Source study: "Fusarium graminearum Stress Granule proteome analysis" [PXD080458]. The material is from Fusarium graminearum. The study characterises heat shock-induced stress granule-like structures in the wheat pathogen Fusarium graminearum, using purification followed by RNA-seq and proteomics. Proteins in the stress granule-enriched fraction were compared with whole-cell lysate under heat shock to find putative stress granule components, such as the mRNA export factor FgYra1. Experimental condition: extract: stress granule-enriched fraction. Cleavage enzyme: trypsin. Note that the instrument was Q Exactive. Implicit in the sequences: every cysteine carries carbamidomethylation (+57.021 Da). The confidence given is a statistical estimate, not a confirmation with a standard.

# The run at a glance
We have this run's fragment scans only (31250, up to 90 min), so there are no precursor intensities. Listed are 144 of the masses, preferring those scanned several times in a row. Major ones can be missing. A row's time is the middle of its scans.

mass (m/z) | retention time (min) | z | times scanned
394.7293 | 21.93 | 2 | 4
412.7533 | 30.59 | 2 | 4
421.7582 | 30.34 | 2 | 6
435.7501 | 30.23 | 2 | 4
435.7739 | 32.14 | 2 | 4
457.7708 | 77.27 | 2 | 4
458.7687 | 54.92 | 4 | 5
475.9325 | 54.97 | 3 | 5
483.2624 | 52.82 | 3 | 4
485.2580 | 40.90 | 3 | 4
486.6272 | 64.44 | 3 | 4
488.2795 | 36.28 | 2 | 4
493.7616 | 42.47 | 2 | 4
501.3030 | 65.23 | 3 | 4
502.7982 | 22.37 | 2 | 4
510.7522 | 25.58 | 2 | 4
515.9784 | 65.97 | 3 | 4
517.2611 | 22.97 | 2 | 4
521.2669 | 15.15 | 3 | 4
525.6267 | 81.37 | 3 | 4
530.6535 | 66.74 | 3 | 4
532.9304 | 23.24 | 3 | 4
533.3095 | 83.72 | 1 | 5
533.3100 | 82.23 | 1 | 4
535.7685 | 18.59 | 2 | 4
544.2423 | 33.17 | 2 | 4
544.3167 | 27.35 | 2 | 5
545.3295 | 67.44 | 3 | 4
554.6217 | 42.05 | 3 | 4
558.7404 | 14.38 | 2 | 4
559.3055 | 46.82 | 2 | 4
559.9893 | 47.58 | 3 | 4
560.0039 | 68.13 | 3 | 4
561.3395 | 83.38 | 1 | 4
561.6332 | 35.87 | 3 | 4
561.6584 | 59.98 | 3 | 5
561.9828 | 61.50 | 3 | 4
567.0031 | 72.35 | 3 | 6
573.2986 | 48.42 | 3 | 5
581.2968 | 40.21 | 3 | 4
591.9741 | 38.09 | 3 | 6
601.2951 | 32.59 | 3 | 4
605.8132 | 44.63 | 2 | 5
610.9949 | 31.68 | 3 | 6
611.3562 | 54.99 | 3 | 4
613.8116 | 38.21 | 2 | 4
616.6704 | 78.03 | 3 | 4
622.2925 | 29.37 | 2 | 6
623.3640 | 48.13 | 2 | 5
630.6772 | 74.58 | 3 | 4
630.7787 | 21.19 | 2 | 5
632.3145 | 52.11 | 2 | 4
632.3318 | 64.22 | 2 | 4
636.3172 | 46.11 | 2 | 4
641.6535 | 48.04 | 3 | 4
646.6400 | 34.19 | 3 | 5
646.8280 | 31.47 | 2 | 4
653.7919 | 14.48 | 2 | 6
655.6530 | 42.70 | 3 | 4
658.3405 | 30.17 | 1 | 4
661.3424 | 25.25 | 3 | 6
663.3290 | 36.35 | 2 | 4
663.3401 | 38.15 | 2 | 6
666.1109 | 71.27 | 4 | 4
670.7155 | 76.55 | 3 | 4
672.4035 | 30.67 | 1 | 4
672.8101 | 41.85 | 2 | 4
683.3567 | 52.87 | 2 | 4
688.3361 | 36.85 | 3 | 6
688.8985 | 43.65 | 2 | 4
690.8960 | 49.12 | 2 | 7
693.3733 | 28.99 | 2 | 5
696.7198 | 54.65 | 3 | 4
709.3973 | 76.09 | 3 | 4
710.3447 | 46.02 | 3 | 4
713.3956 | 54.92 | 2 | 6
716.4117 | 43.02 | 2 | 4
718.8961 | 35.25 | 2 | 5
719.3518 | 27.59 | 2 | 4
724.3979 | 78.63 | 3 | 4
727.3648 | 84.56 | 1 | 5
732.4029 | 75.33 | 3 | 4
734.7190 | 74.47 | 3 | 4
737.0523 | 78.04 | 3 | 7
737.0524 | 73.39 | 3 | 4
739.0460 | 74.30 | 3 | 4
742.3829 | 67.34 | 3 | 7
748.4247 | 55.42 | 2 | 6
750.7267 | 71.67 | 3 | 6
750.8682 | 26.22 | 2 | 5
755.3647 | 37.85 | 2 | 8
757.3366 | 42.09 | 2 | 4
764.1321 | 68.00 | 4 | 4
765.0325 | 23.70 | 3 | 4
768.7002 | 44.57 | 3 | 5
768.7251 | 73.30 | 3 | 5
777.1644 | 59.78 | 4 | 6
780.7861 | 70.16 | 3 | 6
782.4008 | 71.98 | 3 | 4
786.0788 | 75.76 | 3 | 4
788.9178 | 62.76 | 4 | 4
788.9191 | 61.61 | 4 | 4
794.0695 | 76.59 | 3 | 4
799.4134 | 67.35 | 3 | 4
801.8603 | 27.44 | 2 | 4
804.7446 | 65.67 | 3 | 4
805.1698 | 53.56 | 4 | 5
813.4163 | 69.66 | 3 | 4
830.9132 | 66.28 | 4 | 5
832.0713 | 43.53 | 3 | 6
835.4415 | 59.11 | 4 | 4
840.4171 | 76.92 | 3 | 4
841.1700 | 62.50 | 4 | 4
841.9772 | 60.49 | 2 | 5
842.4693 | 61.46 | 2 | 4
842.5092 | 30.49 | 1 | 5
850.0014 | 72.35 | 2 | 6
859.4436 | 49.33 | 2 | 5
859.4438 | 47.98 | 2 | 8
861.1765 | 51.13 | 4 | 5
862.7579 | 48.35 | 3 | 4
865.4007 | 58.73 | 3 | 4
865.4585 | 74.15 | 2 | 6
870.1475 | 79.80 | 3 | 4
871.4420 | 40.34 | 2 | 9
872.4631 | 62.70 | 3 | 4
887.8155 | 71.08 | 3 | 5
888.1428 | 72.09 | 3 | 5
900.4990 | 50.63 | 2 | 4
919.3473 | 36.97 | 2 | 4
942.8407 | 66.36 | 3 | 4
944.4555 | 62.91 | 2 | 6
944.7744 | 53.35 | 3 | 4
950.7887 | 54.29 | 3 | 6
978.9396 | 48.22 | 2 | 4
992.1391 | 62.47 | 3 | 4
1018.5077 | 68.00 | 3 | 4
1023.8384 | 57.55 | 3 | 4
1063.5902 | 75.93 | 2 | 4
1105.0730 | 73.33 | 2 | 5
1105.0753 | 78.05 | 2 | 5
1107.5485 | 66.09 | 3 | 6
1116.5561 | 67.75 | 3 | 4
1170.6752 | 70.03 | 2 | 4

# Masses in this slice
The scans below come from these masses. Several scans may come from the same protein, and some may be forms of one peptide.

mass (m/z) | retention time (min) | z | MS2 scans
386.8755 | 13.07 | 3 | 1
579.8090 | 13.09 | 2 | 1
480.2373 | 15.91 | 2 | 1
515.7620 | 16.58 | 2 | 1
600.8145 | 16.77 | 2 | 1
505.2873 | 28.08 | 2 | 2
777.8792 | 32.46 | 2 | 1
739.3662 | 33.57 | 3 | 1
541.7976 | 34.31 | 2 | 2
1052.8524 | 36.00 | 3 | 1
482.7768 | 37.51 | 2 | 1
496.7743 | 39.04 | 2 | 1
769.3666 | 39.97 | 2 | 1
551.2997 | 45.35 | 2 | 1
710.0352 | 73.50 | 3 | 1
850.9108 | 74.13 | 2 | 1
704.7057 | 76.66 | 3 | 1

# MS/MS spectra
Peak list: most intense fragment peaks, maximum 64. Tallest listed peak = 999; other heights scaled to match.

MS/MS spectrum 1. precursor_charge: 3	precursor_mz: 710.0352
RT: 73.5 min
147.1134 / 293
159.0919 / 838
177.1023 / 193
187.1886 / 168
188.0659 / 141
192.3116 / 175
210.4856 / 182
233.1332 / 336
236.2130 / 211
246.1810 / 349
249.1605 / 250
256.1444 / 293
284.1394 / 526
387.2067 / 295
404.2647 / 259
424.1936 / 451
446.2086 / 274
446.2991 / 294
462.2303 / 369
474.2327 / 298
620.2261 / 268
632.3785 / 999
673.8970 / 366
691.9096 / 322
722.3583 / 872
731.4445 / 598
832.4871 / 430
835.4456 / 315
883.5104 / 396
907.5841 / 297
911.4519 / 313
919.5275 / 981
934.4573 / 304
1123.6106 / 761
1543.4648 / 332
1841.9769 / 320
Peak labels:
147.1134  y(1)
159.0919  immonium W
246.1810  y(2)
249.1605  a(2)
256.1444  internal PW-CO
284.1394  internal PW
387.2067  internal TVW
424.1936  b(3)
446.2086  internal M(ox)INA
446.2991  y(4)
474.2327  internal STVW
632.3785  y(5)
722.3583  b(6)
731.4445  y(6)
832.4871  y(7)
919.5275  y(8)
1123.6106  y(10)
Top hit: LYM(ox)INAPWGFSTVWSIVK (99%)
Source protein: CRAL-TRIO domain-containing protein (FUG_LOCUS296808, A0A2H3H1N8, Gibberella zeae)

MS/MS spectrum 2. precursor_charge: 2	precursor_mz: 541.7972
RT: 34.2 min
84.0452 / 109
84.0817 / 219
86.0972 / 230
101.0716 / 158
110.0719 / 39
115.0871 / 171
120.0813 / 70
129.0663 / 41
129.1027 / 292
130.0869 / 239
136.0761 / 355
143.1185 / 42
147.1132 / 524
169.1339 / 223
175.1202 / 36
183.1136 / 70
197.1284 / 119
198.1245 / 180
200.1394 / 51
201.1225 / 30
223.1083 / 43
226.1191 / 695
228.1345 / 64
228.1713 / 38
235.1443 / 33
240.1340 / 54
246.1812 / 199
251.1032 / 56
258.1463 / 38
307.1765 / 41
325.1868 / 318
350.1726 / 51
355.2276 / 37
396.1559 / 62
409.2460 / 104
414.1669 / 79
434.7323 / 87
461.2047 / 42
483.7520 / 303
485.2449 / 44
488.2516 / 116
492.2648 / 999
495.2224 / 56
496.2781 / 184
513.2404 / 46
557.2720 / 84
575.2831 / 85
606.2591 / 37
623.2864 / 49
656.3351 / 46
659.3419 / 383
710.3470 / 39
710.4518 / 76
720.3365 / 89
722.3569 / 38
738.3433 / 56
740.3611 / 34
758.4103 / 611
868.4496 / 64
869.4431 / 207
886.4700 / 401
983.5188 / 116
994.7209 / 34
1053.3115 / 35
Peak labels:
84.0452  immonium Q-NH3
84.0817  immonium K-NH3
101.0716  immonium Q
129.1027  y(1)-H2O
130.0869  y(1)-NH3
136.0761  immonium Y
147.1132  y(1)
169.1339  a(2)
197.1284  b(2)
198.1245  internal PQ-CO
200.1394  internal QV-CO
223.1083  internal YS-CO
226.1191  internal PQ
228.1345  internal QV
228.1713  y(2)-H2O
246.1812  y(2)
251.1032  internal YS
307.1765  b(3)-H2O
325.1868  b(3)
350.1726  internal VYS
396.1559  internal YSY-H2O
409.2460  y(3)
414.1669  internal YSY
434.7323  y(7)-H2O²⁺
483.7520  y(8)-NH3²⁺
488.2516  internal PQVY
492.2648  y(8)²⁺
496.2781  y(4)
575.2831  internal PQVYS
659.3419  y(5)
738.3433  internal PQVYSY
758.4103  y(6)
869.4431  y(7)-NH3
886.4700  y(7)
983.5188  y(8)
Top hit: VPQVYSYVK (99%)
Source protein: CRAL-TRIO domain-containing protein (FUG_LOCUS296808, A0A2H3H1N8, Gibberella zeae)

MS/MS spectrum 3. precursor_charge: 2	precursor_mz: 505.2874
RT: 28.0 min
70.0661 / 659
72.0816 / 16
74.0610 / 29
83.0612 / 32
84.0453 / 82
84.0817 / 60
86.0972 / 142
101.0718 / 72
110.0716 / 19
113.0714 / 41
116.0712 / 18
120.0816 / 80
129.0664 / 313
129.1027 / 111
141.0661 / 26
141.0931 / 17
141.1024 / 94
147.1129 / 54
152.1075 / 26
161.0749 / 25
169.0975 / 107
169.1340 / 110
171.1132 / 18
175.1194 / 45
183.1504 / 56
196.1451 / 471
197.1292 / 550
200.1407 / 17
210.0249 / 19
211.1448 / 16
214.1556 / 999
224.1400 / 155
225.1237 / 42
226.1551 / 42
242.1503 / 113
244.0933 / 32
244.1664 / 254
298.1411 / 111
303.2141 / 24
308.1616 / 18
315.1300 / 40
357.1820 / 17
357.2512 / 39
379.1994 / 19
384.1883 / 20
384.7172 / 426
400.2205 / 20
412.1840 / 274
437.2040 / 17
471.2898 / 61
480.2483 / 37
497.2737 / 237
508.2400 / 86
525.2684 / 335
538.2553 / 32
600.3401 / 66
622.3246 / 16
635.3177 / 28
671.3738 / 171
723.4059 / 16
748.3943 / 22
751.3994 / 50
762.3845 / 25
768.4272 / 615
Peak labels:
70.0661  immonium P
84.0453  immonium E-H2O
84.0817  immonium K-NH3
86.0972  immonium L/I
101.0718  a(1)
129.1027  y(1)-H2O
141.1024  internal PA-CO
147.1129  y(1)
169.0975  internal PA
183.1504  internal IP-CO
211.1448  internal IP
214.1556  a(2)
224.1400  b(2)-H2O
225.1237  b(2)-NH3
226.1551  y(2)-H2O
242.1503  b(2)
244.0933  internal EN
244.1664  y(2)
298.1411  internal PAE
315.1300  internal AEN
357.2512  y(3)
384.7172  y(7)²⁺
412.1840  internal PAEN
471.2898  y(4)
525.2684  internal PAENL
600.3401  y(5)
622.3246  internal PAENLP
635.3177  b(6)-H2O
671.3738  y(6)
748.3943  b(7)-H2O
751.3994  y(7)-NH3
768.4272  y(7)
Top hit: QIPAENLPK (99%)
Source protein: CRAL-TRIO domain-containing protein (FUG_LOCUS296808, A0A2H3H1N8, Gibberella zeae)

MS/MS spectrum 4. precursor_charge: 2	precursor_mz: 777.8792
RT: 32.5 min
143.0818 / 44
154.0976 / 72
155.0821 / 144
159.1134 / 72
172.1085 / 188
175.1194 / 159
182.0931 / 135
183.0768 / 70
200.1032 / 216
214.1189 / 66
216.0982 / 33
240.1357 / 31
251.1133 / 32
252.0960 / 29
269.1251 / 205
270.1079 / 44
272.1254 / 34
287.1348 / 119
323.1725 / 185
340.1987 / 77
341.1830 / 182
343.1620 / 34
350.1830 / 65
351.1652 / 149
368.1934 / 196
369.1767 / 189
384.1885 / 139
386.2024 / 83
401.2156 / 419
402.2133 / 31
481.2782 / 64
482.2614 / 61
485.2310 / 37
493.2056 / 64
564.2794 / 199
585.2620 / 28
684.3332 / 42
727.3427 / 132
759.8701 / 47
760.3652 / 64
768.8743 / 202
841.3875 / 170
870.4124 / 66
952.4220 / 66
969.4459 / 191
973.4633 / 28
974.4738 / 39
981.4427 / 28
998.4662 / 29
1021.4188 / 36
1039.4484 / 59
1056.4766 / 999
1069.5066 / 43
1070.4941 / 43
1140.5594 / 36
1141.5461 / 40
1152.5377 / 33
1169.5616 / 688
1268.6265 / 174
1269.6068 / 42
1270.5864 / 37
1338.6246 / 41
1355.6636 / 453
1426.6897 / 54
Peak labels:
172.1085  a(2)
175.1194  y(1)
182.0931  b(2)-H2O
183.0768  b(2)-NH3
200.1032  b(2)
216.0982  internal SQ
269.1251  b(3)-H2O
270.1079  b(3)-NH3
287.1348  b(3)
368.1934  b(4)-H2O
369.1767  b(4)-NH3
384.1885  y(3)-NH3
386.2024  b(4)
401.2156  y(3)
481.2782  b(5)-H2O
482.2614  b(5)-NH3
485.2310  y(7)²⁺
493.2056  internal SQNY
564.2794  y(4)
727.3427  y(5)
768.8743  parent-H2O²⁺
841.3875  y(6)
952.4220  y(7)-NH3
969.4459  y(7)
1039.4484  y(8)-NH3
1056.4766  y(8)
1152.5377  y(9)-NH3
1169.5616  y(9)
1268.6265  y(10)
1338.6246  y(11)-NH3
1355.6636  y(11)
1426.6897  y(12)
Top hit: QASVISQNYYPER (99%)
Source protein: CRAL-TRIO domain-containing protein (FUG_LOCUS296808, A0A2H3H1N8, Gibberella zeae)

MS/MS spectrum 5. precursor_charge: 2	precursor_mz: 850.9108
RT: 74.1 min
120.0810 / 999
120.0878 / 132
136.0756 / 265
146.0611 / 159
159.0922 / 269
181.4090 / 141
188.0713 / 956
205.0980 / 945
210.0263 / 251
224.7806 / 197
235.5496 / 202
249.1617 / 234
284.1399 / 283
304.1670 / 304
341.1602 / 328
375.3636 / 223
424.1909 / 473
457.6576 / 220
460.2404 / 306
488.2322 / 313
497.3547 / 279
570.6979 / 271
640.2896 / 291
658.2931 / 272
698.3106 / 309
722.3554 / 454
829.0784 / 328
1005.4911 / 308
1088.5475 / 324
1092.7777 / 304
Compared with scan 1, this peptide measures about 427.28 Da lighter. Recurring here: that scan's b(3) and b(6). Moved by the same mass: scan 1's y(5) to 205.0980 (y(1) here), y(6) to 304.1670 (y(2) here).
Peak labels:
120.0810  immonium F
136.0756  immonium Y
159.0922  immonium W
205.0980  y(1)
249.1617  a(2)
284.1399  internal PW
304.1670  y(2)
341.1602  internal PWG
424.1909  b(3)
488.2322  internal PWGF
722.3554  b(6)
1005.4911  b(8)
Top hit: LYM(ox)INAPWGFSTVW (90%)
Source protein: CRAL-TRIO domain-containing protein (FUG_LOCUS296808, A0A2H3H1N8, Gibberella zeae)

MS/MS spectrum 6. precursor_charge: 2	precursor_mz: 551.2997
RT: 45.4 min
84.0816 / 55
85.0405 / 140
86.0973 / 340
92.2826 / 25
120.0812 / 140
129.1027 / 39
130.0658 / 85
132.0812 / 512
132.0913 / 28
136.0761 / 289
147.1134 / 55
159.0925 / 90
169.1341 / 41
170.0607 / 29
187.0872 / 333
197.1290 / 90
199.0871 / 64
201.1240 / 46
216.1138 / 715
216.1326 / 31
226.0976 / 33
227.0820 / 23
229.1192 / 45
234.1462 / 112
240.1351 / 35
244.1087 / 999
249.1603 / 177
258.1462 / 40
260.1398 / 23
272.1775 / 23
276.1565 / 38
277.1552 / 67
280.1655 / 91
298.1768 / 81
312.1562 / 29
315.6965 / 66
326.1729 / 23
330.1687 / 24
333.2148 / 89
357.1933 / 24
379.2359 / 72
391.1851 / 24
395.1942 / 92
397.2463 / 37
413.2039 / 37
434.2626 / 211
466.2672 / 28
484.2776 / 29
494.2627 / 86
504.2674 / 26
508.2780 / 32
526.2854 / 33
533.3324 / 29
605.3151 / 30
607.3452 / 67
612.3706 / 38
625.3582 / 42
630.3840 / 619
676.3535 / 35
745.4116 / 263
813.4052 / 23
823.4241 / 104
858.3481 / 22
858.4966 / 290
Peak labels:
84.0816  immonium K-NH3
86.0973  immonium L/I
129.1027  y(1)-H2O
147.1134  y(1)
159.0925  immonium W
169.1341  internal PV-CO
197.1290  internal PV
201.1240  internal VT
216.1138  a(2)
216.1326  y(2)-H2O
226.0976  b(2)-H2O
229.1192  internal LD
234.1462  y(2)
244.1087  b(2)
280.1655  internal PVT-H2O
298.1768  internal PVT
312.1562  internal DPV
315.6965  y(6)²⁺
326.1729  internal LDP
333.2148  y(3)
357.1933  b(3)
397.2463  internal PVTV
413.2039  internal DPVT
434.2626  y(4)
484.2776  internal PVTVS
533.3324  y(5)
612.3706  y(6)-H2O
630.3840  y(6)
745.4116  y(7)
858.4966  y(8)
Top hit: GWLDPVTVSK (99%)
Source protein: CRAL-TRIO domain-containing protein (FUG_LOCUS296808, A0A2H3H1N8, Gibberella zeae)
Probably co-isolated: YLFATLDEK/2 at m/z 550.29, with y(2) 276.1565, b(2) 277.1552, y(3) 391.1851, y(4) 504.2674, y(5) 605.3151, y(6) 676.3535, y(7) 823.4241

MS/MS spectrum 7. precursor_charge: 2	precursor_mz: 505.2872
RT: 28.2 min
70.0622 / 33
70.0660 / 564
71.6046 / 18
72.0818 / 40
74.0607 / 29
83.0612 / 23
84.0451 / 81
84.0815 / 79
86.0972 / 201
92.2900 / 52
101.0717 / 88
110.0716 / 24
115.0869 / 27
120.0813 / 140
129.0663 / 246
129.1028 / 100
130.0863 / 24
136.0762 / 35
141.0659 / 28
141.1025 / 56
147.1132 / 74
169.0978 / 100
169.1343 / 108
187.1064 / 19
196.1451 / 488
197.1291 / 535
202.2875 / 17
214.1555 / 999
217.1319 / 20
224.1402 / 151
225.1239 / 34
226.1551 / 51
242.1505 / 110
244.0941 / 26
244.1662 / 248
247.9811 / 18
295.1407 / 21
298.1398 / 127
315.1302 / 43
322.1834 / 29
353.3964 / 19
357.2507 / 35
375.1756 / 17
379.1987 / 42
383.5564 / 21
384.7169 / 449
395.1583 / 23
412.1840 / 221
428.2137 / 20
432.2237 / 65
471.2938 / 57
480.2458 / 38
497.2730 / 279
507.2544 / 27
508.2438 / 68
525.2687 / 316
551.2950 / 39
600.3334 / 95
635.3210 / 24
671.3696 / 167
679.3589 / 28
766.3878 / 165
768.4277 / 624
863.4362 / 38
Same precursor as scan 3 and at about the same time. Recurring here: that scan's y(1), y(2), y(3), y(4), y(5), y(6), y(7) and y(7)²⁺.
Peak labels:
70.0660  immonium P
84.0451  immonium E-H2O
84.0815  immonium K-NH3
86.0972  immonium L/I
101.0717  a(1)
129.1028  y(1)-H2O
130.0863  y(1)-NH3
141.1025  internal PA-CO
147.1132  y(1)
169.0978  internal PA
214.1555  a(2)
224.1402  b(2)-H2O
225.1239  b(2)-NH3
226.1551  y(2)-H2O
242.1505  b(2)
244.0941  internal EN
244.1662  y(2)
298.1398  internal PAE
315.1302  internal AEN
357.2507  y(3)
384.7169  y(7)²⁺
412.1840  internal PAEN
428.2137  internal AENL
471.2938  y(4)
525.2687  internal PAENL
600.3334  y(5)
635.3210  b(6)-H2O
671.3696  y(6)
768.4277  y(7)
Top hit: QIPAENLPK (99%)
Source protein: CRAL-TRIO domain-containing protein (FUG_LOCUS296808, A0A2H3H1N8, Gibberella zeae)
Probably co-isolated: FPSQTQFR/2 at m/z 505.76, with y(4) 551.2950, y(5) 679.3589, y(6) 766.3878, y(7) 863.4362

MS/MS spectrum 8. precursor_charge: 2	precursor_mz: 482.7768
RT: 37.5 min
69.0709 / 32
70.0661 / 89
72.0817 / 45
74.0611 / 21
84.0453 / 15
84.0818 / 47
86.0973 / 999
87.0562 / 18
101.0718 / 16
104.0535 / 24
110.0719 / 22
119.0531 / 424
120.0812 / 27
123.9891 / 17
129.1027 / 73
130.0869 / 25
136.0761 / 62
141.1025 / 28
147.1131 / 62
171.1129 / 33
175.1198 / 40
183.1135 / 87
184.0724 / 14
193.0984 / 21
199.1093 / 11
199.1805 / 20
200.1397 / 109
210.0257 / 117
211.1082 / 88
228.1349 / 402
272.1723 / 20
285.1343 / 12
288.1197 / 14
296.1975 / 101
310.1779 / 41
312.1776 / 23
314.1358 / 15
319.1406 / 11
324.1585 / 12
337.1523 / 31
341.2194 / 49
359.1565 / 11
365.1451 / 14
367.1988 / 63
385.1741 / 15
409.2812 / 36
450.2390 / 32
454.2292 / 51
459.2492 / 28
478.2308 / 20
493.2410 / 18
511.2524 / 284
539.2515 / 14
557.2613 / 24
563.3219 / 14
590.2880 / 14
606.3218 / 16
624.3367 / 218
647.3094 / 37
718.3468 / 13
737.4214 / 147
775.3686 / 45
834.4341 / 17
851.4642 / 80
Peak labels:
84.0818  immonium K-NH3
86.0973  immonium L/I
87.0562  immonium N
129.1027  y(1)-H2O
130.0869  y(1)-NH3
136.0761  immonium Y
147.1131  y(1)
171.1129  internal LG
200.1397  a(2)
211.1082  b(2)-NH3
228.1349  b(2)
310.1779  y(2)
341.2194  b(3)
365.1451  internal GSGY
367.1988  y(3)
454.2292  y(4)
493.2410  y(5)-H2O
511.2524  y(5)
606.3218  y(6)-H2O
624.3367  y(6)
737.4214  y(7)
834.4341  y(8)-NH3
851.4642  y(8)
Top hit: INILGSGYK (99%)
Source protein: CRAL-TRIO domain-containing protein (FUG_LOCUS296808, A0A2H3H1N8, Gibberella zeae)

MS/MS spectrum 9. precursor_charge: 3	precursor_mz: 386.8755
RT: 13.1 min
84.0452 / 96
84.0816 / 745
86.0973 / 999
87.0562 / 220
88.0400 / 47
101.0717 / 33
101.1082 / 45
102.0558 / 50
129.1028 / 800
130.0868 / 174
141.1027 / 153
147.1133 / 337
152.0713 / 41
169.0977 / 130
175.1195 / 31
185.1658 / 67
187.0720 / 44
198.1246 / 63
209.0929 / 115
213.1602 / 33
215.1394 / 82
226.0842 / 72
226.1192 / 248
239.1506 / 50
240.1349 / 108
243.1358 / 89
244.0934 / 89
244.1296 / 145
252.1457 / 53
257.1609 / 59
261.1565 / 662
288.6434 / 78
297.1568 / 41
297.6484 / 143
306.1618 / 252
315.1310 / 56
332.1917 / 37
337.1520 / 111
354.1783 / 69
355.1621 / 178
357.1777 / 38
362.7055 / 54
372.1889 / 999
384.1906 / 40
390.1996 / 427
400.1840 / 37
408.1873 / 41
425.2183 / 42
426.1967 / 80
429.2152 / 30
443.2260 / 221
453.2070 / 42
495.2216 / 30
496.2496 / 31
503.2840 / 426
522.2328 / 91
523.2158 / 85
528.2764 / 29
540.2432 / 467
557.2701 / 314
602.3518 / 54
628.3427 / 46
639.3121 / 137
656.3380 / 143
Peak labels:
84.0452  immonium E-H2O
84.0816  immonium K-NH3
86.0973  immonium L/I
87.0562  immonium N
88.0400  immonium D
101.0717  immonium Q
101.1082  a(1)
102.0558  immonium E
129.1028  y(1)-H2O
130.0868  y(1)-NH3
147.1133  y(1)
185.1658  internal VI-CO
187.0720  internal DA
213.1602  internal VI
215.1394  internal IE-CO
239.1506  b(2)-H2O
240.1349  b(2)-NH3
243.1358  internal IE
244.0934  internal QD
244.1296  y(2)-NH3
252.1457  y(4)²⁺
257.1609  b(2)
261.1565  y(2)
315.1310  internal QDA
354.1783  b(3)-H2O
355.1621  b(3)-NH3
357.1777  internal IEN
372.1889  b(3)
390.1996  y(3)
400.1840  internal DANV
425.2183  b(4)-H2O
426.1967  b(4)-NH3
443.2260  b(4)
503.2840  y(4)
540.2432  b(5)-NH3
557.2701  b(5)
602.3518  y(5)
628.3427  a(6)
639.3121  b(6)-NH3
656.3380  b(6)
Top hit: KQDANVIENK (99%)
Source protein: CRAL-TRIO domain-containing protein (FUG_LOCUS296808, A0A2H3H1N8, Gibberella zeae)

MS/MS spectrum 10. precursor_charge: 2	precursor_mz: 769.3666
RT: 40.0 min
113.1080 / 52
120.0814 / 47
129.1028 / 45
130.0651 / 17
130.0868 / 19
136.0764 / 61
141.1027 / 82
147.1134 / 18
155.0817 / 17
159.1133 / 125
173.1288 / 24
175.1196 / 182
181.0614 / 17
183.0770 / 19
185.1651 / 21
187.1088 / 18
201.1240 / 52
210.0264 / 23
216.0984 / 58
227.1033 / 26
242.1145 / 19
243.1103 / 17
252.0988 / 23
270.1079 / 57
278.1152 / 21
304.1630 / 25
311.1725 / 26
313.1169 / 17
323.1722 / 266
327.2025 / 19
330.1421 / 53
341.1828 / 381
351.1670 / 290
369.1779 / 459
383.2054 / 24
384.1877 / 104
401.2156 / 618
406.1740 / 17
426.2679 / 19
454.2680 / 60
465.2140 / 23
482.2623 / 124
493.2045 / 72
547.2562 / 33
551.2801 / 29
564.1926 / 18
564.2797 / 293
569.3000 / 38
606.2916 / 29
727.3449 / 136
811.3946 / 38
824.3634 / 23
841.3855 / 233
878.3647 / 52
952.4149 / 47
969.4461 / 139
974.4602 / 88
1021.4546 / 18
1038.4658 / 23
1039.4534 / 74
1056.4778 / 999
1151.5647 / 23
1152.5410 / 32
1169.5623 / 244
Against scan 4, this peptide measures about 17.03 Da lighter. The peaks in common include that scan's y(1), y(3), y(4), y(5), y(6), y(7), y(8) and y(9). Moved by the same mass: that scan's b(2) to 183.0770, b(3) to 270.1079, b(4) to 369.1779.
Peak labels:
136.0764  immonium Y
155.0817  a(2)
159.1133  internal SV-CO
173.1288  internal IS-CO
175.1196  y(1)
183.0770  b(2)
187.1088  internal SV
201.1240  internal IS
216.0984  internal SQ
227.1033  internal PE
242.1145  a(3)
243.1103  internal QN
252.0988  b(3)-H2O
270.1079  b(3)
278.1152  internal NY
304.1630  y(2)
330.1421  internal SQN
341.1828  a(4)
351.1670  b(4)-H2O
369.1779  b(4)
383.2054  y(3)-H2O
384.1877  y(3)-NH3
401.2156  y(3)
406.1740  internal QNY
454.2680  a(5)
482.2623  b(5)
493.2045  internal SQNY
547.2562  y(4)-NH3
551.2801  b(6)-H2O
564.2797  y(4)
569.3000  b(6)
727.3449  y(5)
811.3946  b(8)
824.3634  y(6)-NH3
841.3855  y(6)
952.4149  y(7)-NH3
969.4461  y(7)
974.4602  b(9)
1038.4658  y(8)-H2O
1039.4534  y(8)-NH3
1056.4778  y(8)
1152.5410  y(9)-NH3
1169.5623  y(9)
Top hit: (pyro)-QASVISQNYYPER (99%)
Source protein: CRAL-TRIO domain-containing protein (FUG_LOCUS296808, A0A2H3H1N8, Gibberella zeae)

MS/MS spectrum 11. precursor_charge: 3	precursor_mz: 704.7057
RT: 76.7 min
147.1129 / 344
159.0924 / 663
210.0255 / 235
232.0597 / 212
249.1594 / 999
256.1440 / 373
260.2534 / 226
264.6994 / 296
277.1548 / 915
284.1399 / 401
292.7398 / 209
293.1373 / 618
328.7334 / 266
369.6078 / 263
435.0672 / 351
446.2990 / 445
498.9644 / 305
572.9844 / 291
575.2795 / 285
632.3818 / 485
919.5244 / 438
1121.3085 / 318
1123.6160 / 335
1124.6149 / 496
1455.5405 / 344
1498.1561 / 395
Compared with scan 1, this peptide measures about 15.99 Da lighter. Shared peaks include scan 1's y(1), y(4), y(5), y(8) and y(10).
Peak labels:
147.1129  y(1)
159.0924  immonium W
249.1594  a(2)
256.1440  internal PW-CO
277.1548  b(2)
284.1399  internal PW
446.2990  y(4)
632.3818  y(5)
919.5244  y(8)
1123.6160  y(10)
Top hit: LYMINAPWGFSTVWSIVK (90%)
Source protein: CRAL-TRIO domain-containing protein (FUG_LOCUS296808, A0A2H3H1N8, Gibberella zeae)

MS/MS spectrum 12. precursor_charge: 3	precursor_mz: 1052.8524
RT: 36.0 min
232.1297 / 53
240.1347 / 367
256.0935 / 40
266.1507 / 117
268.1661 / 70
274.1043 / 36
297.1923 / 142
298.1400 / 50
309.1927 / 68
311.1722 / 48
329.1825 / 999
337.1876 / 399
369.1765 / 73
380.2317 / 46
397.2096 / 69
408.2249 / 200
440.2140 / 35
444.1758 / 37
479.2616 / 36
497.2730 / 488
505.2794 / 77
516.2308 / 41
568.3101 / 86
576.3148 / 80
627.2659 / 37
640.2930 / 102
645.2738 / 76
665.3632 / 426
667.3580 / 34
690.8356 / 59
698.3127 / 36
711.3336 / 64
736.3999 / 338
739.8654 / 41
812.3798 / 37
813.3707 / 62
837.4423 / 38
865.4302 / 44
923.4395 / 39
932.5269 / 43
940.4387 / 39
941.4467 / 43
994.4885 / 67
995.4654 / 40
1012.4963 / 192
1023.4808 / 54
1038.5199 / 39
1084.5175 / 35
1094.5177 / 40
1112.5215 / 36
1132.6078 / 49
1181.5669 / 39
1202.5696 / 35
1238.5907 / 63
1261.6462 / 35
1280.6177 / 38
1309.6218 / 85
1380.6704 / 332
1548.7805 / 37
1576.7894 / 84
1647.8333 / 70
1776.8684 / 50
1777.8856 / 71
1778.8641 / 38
Peak labels:
232.1297  y(3)
240.1347  internal AAP
256.0935  b(3)-H2O
266.1507  internal PAP
268.1661  internal APV
274.1043  b(3)
297.1923  internal PAK
298.1400  internal EPA
311.1722  y(4)-H2O
329.1825  y(4)
337.1876  internal APAP
369.1765  b(4)-H2O
397.2096  internal PVAE
408.2249  internal PAPAA
497.2730  y(6)
505.2794  internal PAPAPA
516.2308  b(5)
568.3101  y(7)
627.2659  b(6)-H2O
645.2738  b(6)
665.3632  y(8)
690.8356  b(14)²⁺
736.3999  y(9)
813.3707  b(8)
837.4423  y(10)
994.4885  b(10)-H2O
995.4654  b(10)-NH3
1012.4963  b(10)
1202.5696  b(25)-NH3²⁺
1238.5907  b(12)
1309.6218  b(13)
1380.6704  b(14)
1576.7894  b(16)
1647.8333  b(17)
1776.8684  b(18)
1777.8856  b(18) iso1
Top hit: GSEIEEPAKAPEAAPVAEGADATQTAPAPAPAAA (99%)
Source protein: CRAL-TRIO domain-containing protein (FUG_LOCUS296808, A0A2H3H1N8, Gibberella zeae)

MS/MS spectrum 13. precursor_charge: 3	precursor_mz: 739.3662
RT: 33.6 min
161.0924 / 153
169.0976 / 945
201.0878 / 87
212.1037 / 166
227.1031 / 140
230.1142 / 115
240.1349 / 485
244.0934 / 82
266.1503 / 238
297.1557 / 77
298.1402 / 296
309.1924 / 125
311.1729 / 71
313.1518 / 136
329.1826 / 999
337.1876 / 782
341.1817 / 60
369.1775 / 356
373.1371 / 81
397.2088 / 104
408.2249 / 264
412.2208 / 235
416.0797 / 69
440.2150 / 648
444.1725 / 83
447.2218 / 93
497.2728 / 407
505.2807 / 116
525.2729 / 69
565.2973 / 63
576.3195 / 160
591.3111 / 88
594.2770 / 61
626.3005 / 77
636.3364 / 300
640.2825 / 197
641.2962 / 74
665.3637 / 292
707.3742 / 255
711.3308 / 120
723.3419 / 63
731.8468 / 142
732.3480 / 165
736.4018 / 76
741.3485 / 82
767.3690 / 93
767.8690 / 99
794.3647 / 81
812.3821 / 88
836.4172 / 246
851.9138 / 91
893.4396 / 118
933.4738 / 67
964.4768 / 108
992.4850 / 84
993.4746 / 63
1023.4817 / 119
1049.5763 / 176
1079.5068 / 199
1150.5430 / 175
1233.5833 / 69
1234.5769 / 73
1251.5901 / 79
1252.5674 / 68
Against scan 12, the neutral mass is about 940.46 Da lighter. Recurring here: scan 12's y(4), y(6), y(8) and y(9). Shifted by that mass: that scan's b(12) to 298.1402 (b(3) here), b(14) to 440.2150 (b(5) here), b(16) to 636.3364 (b(7) here), b(17) to 707.3742 (b(8) here), b(18) to 836.4172 (b(9) here).
Peak labels:
161.0924  y(2)
169.0976  b(2)
201.0878  internal EA
212.1037  internal TQ-H2O
227.1031  internal PE
230.1142  internal TQ
240.1349  internal AAP
244.0934  internal GAD
266.1503  internal PAP
298.1402  b(3)
311.1729  y(4)-H2O
329.1826  y(4)
337.1876  internal APAP
341.1817  a(4)
369.1775  b(4)
373.1371  internal EGAD
397.2088  internal PVAE
408.2249  internal PAPAA
412.2208  a(5)
440.2150  b(5)
497.2728  y(6)
505.2807  internal PAPAPA
565.2973  internal PEAAPV
636.3364  b(7)
665.3637  y(8)
707.3742  b(8)
736.4018  y(9)
836.4172  b(9)
893.4396  b(10)
964.4768  b(11)
1079.5068  b(12)
1150.5430  b(13)
1233.5833  b(14)-H2O
1234.5769  b(14)-H2O iso1
1251.5901  b(14)
Top hit: APEAAPVAEGADATQTAPAPAPAAA (99%)
Source protein: CRAL-TRIO domain-containing protein (FUG_LOCUS296808, A0A2H3H1N8, Gibberella zeae)

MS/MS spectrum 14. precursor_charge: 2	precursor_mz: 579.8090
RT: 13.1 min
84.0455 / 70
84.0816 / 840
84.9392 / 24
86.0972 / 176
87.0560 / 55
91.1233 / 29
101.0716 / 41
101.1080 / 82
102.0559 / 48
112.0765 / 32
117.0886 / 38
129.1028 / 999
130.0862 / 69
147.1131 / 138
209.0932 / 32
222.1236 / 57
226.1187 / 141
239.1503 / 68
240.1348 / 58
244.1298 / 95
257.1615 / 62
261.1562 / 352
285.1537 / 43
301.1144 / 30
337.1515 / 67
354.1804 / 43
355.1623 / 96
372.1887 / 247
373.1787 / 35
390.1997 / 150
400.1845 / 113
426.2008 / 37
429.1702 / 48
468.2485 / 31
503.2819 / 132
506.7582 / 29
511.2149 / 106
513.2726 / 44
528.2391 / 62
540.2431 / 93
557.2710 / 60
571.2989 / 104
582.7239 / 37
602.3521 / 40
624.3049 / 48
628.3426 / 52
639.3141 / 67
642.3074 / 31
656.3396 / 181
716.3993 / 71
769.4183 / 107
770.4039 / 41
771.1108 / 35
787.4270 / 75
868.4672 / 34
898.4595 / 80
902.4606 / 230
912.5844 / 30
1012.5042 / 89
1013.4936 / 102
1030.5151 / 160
Same neutral mass as scan 9, at another charge and at about the same time. Shared peaks include scan 9's b(3), b(5), b(6), y(1), y(2), y(3), y(4) and y(5).
Peak labels:
84.0455  immonium E-H2O
84.0816  immonium K-NH3
86.0972  immonium L/I
87.0560  immonium N
101.0716  immonium Q
101.1080  a(1)
102.0559  immonium E
129.1028  y(1)-H2O
130.0862  y(1)-NH3
147.1131  y(1)
239.1503  b(2)-H2O
240.1348  b(2)-NH3
244.1298  y(2)-NH3
257.1615  b(2)
261.1562  y(2)
285.1537  internal ANV
301.1144  internal DAN
354.1804  b(3)-H2O
355.1623  b(3)-NH3
372.1887  b(3)
373.1787  y(3)-NH3
390.1997  y(3)
400.1845  internal DANV
426.2008  b(4)-NH3
429.1702  internal QDAN
503.2819  y(4)
506.7582  b(9)²⁺
540.2431  b(5)-NH3
557.2710  b(5)
571.2989  parent-NH3²⁺
602.3521  y(5)
628.3426  a(6)
639.3141  b(6)-NH3
656.3396  b(6)
716.3993  y(6)
769.4183  b(7)
770.4039  y(7)-NH3
787.4270  y(7)
898.4595  b(8)
902.4606  y(8)
1012.5042  b(9)
1013.4936  y(9)-NH3
1030.5151  y(9)
Top hit: KQDANVIENK (99%)
Source protein: CRAL-TRIO domain-containing protein (FUG_LOCUS296808, A0A2H3H1N8, Gibberella zeae)

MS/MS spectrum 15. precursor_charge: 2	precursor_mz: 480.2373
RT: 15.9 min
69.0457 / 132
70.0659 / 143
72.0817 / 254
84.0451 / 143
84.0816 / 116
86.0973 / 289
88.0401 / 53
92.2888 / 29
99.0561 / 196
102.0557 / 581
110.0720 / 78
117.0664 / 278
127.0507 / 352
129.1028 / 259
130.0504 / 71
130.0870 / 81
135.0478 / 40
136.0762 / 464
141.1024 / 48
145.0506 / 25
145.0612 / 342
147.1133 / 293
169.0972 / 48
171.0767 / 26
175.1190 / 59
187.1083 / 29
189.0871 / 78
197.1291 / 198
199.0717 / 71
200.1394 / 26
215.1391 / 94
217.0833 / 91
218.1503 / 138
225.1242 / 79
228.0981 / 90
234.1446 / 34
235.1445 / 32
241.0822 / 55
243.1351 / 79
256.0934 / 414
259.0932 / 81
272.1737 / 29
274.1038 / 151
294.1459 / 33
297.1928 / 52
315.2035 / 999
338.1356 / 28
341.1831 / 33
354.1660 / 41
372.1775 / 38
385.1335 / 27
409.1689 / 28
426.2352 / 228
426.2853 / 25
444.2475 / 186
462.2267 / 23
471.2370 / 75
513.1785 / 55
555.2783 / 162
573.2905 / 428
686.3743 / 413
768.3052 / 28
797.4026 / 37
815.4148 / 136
Peak labels:
70.0659  immonium P
84.0451  immonium E-H2O
84.0816  immonium K-NH3
86.0973  immonium L/I
102.0557  immonium E
117.0664  a(2)
127.0507  b(2)-H2O
129.1028  y(1)-H2O
130.0870  y(1)-NH3
141.1024  internal PA-CO
145.0612  b(2)
147.1133  y(1)
169.0972  internal PA
189.0871  internal SE-CO
199.0717  internal SE-H2O
200.1394  y(2)-H2O
215.1391  internal EI-CO
217.0833  internal SE
218.1503  y(2)
225.1242  internal EI-H2O
241.0822  internal EE-H2O
243.1351  internal EI
256.0934  b(3)-H2O
259.0932  internal EE
274.1038  b(3)
297.1928  y(3)-H2O
315.2035  y(3)
354.1660  internal EIE-H2O
372.1775  internal EIE
426.2352  y(4)-H2O
444.2475  y(4)
471.2370  parent-H2O²⁺
555.2783  y(5)-H2O
573.2905  y(5)
686.3743  y(6)
797.4026  y(7)-H2O
815.4148  y(7)
Top hit: GSEIEEPAK (99%)
Source protein: CRAL-TRIO domain-containing protein (FUG_LOCUS296808, A0A2H3H1N8, Gibberella zeae)

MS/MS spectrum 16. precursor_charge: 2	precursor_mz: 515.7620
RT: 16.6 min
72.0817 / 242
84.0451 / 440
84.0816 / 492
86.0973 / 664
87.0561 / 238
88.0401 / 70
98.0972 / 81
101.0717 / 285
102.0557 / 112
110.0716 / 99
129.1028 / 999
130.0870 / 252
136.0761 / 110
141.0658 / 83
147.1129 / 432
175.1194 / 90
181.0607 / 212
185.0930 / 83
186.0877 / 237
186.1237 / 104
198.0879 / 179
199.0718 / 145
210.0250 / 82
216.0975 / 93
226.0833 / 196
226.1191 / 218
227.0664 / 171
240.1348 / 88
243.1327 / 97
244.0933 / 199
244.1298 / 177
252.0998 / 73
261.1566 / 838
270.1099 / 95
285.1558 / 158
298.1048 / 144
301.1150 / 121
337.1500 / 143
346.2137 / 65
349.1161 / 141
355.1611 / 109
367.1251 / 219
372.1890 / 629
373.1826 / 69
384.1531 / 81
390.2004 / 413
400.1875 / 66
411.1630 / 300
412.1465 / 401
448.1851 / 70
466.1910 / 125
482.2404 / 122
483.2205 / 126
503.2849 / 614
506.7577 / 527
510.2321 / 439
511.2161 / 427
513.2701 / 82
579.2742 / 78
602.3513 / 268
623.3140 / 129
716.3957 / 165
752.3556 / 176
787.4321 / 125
Relative to scan 14, this peptide measures about 128.09 Da lighter. Shared peaks include scan 14's y(1), y(2), y(3), y(4), y(5), y(6) and y(7). Shifted by that mass: scan 14's b(3) to 244.0933 (b(2) here).
Peak labels:
72.0817  immonium V
84.0451  immonium E-H2O
84.0816  immonium K-NH3
86.0973  immonium L/I
87.0561  immonium N
88.0401  immonium D
101.0717  a(1)
102.0557  immonium E
129.1028  y(1)-H2O
130.0870  y(1)-NH3
147.1129  y(1)
186.0877  internal AN
216.0975  a(2)
226.0833  b(2)-H2O
227.0664  b(2)-NH3
243.1327  internal IE
244.0933  b(2)
244.1298  y(2)-NH3
261.1566  y(2)
285.1558  internal ANV
298.1048  b(3)-NH3
301.1150  internal DAN
372.1890  y(3)-H2O
390.2004  y(3)
411.1630  b(4)-H2O
412.1465  b(4)-NH3
503.2849  y(4)
506.7577  parent-H2O²⁺
510.2321  b(5)-H2O
511.2161  b(5)-NH3
602.3513  y(5)
623.3140  b(6)-H2O
716.3957  y(6)
752.3556  b(7)-H2O
787.4321  y(7)
Top hit: QDANVIENK (99%)
Source protein: CRAL-TRIO domain-containing protein (FUG_LOCUS296808, A0A2H3H1N8, Gibberella zeae)

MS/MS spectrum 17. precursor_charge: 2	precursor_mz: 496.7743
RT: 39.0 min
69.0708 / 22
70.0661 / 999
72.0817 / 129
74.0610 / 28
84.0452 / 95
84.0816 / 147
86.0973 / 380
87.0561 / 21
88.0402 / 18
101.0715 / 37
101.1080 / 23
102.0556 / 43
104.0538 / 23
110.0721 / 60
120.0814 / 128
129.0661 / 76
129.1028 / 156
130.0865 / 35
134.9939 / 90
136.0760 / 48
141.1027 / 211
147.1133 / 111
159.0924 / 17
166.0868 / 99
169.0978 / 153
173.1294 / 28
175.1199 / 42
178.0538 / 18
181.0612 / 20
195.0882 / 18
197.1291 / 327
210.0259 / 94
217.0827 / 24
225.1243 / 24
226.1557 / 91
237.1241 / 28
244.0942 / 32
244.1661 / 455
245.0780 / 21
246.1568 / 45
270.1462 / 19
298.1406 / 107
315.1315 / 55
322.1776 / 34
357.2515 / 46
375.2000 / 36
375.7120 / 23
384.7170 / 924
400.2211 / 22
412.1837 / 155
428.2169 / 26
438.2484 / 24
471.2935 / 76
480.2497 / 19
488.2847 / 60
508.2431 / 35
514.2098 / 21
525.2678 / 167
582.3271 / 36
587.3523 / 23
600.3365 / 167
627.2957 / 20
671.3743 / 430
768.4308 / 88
Against scan 7, this peptide measures about 17.03 Da lighter. The peaks in common include that scan's y(1), y(2), y(3), y(4), y(5), y(6), y(7) and y(7)²⁺. Shifted by that mass: scan 7's b(2) to 225.1243.
Peak labels:
70.0661  immonium P
84.0452  a(1)
84.0816  immonium K-NH3
86.0973  immonium L/I
87.0561  immonium N
101.0715  immonium Q
101.1080  immonium K
102.0556  immonium E
129.1028  y(1)-H2O
130.0865  y(1)-NH3
141.1027  internal PA-CO
147.1133  y(1)
169.0978  internal PA
197.1291  a(2)
225.1243  b(2)
226.1557  y(2)-H2O
244.0942  internal EN
244.1661  y(2)
298.1406  internal PAE
315.1315  internal AEN
322.1776  b(3)
357.2515  y(3)
375.2000  b(4)-H2O
375.7120  y(7)-H2O²⁺
384.7170  y(7)²⁺
412.1837  internal PAEN
428.2169  internal AENL
471.2935  y(4)
525.2678  internal PAENL
582.3271  y(5)-H2O
600.3365  y(5)
671.3743  y(6)
768.4308  y(7)
Top hit: (pyro)-QIPAENLPK (99%)
Source protein: CRAL-TRIO domain-containing protein (FUG_LOCUS296808, A0A2H3H1N8, Gibberella zeae)

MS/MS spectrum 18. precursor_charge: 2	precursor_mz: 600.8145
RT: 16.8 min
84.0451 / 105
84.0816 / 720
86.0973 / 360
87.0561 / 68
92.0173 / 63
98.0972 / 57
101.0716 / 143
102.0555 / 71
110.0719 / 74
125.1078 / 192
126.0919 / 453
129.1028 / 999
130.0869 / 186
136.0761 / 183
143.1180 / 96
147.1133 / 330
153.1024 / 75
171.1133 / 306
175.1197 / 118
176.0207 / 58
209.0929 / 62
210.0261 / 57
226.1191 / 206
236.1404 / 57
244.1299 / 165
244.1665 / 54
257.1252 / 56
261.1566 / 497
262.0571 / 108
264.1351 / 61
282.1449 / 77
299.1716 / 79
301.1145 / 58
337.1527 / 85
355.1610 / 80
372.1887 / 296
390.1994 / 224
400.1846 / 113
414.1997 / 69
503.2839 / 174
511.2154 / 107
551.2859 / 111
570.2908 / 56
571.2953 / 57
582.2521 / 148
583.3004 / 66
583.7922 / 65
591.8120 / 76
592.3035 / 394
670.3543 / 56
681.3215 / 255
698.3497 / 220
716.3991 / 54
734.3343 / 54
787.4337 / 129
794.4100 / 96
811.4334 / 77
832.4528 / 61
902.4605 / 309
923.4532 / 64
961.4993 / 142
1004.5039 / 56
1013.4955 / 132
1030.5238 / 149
Relative to scan 9, the neutral mass is about 42.01 Da heavier. The peaks in common include scan 9's y(1), y(2), y(3) and y(4). Shifted by that mass: that scan's b(2) to 299.1716, b(3) to 414.1997, b(6) to 698.3497.
Peak labels:
84.0451  immonium E-H2O
84.0816  immonium K-NH3
86.0973  immonium L/I
87.0561  immonium N
101.0716  immonium Q
102.0555  immonium E
129.1028  y(1)-H2O
130.0869  y(1)-NH3
143.1180  a(1)
147.1133  y(1)
171.1133  b(1)
244.1299  y(2)-NH3
261.1566  y(2)
282.1449  b(2)-NH3
299.1716  b(2)
301.1145  internal DAN
372.1887  y(3)-H2O
390.1994  y(3)
400.1846  internal DANV
414.1997  b(3)
503.2839  y(4)
582.2521  b(5)-NH3
591.8120  parent-H2O²⁺
592.3035  parent-NH3²⁺
670.3543  a(6)
681.3215  b(6)-NH3
698.3497  b(6)
716.3991  y(6)
787.4337  y(7)
794.4100  b(7)-NH3
811.4334  b(7)
902.4605  y(8)
923.4532  b(8)-NH3
1013.4955  y(9)-NH3
1030.5238  y(9)
Top hit: (ac)-KQDANVIENK (90%)
Source protein: CRAL-TRIO domain-containing protein (FUG_LOCUS296808, A0A2H3H1N8, Gibberella zeae)

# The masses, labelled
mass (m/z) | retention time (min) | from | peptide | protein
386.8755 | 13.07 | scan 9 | KQDANVIENK | CRAL-TRIO domain-containing protein (A0A2H3H1N8)
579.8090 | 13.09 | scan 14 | KQDANVIENK | CRAL-TRIO domain-containing protein (A0A2H3H1N8)
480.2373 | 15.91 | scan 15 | GSEIEEPAK | CRAL-TRIO domain-containing protein (A0A2H3H1N8)
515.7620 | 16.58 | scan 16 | QDANVIENK | CRAL-TRIO domain-containing protein (A0A2H3H1N8)
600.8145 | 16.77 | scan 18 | (ac)-KQDANVIENK | CRAL-TRIO domain-containing protein (A0A2H3H1N8)
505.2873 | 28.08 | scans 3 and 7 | QIPAENLPK | CRAL-TRIO domain-containing protein (A0A2H3H1N8)
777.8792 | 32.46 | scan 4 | QASVISQNYYPER | CRAL-TRIO domain-containing protein (A0A2H3H1N8)
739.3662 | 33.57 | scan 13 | APEAAPVAEGADATQTAPAPAPAAA | CRAL-TRIO domain-containing protein (A0A2H3H1N8)
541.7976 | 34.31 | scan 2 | VPQVYSYVK | CRAL-TRIO domain-containing protein (A0A2H3H1N8)
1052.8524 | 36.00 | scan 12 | GSEIEEPAKAPEAAPVAEGADATQTAPAPAPAAA | CRAL-TRIO domain-containing protein (A0A2H3H1N8)
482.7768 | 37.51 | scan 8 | INILGSGYK | CRAL-TRIO domain-containing protein (A0A2H3H1N8)
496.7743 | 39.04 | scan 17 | (pyro)-QIPAENLPK | CRAL-TRIO domain-containing protein (A0A2H3H1N8)
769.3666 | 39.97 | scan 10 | (pyro)-QASVISQNYYPER | CRAL-TRIO domain-containing protein (A0A2H3H1N8)
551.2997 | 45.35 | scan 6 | GWLDPVTVSK | CRAL-TRIO domain-containing protein (A0A2H3H1N8)
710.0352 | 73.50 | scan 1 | LYM(ox)INAPWGFSTVWSIVK | CRAL-TRIO domain-containing protein (A0A2H3H1N8)
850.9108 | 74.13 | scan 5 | LYM(ox)INAPWGFSTVW | CRAL-TRIO domain-containing protein (A0A2H3H1N8)
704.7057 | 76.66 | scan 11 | LYMINAPWGFSTVWSIVK | CRAL-TRIO domain-containing protein (A0A2H3H1N8)

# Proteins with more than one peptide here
- Scans 1, 2, 3, 4, 5, 6, 7, 8, 9, 10, 11, 12, 13, 14, 15, 16, 17 and 18: 12 peptides of CRAL-TRIO domain-containing protein (FUG_LOCUS296808, A0A2H3H1N8, Gibberella zeae). These scans cover residues 185-206, 210-246, 252-260 and 294-337 of its 337 residues.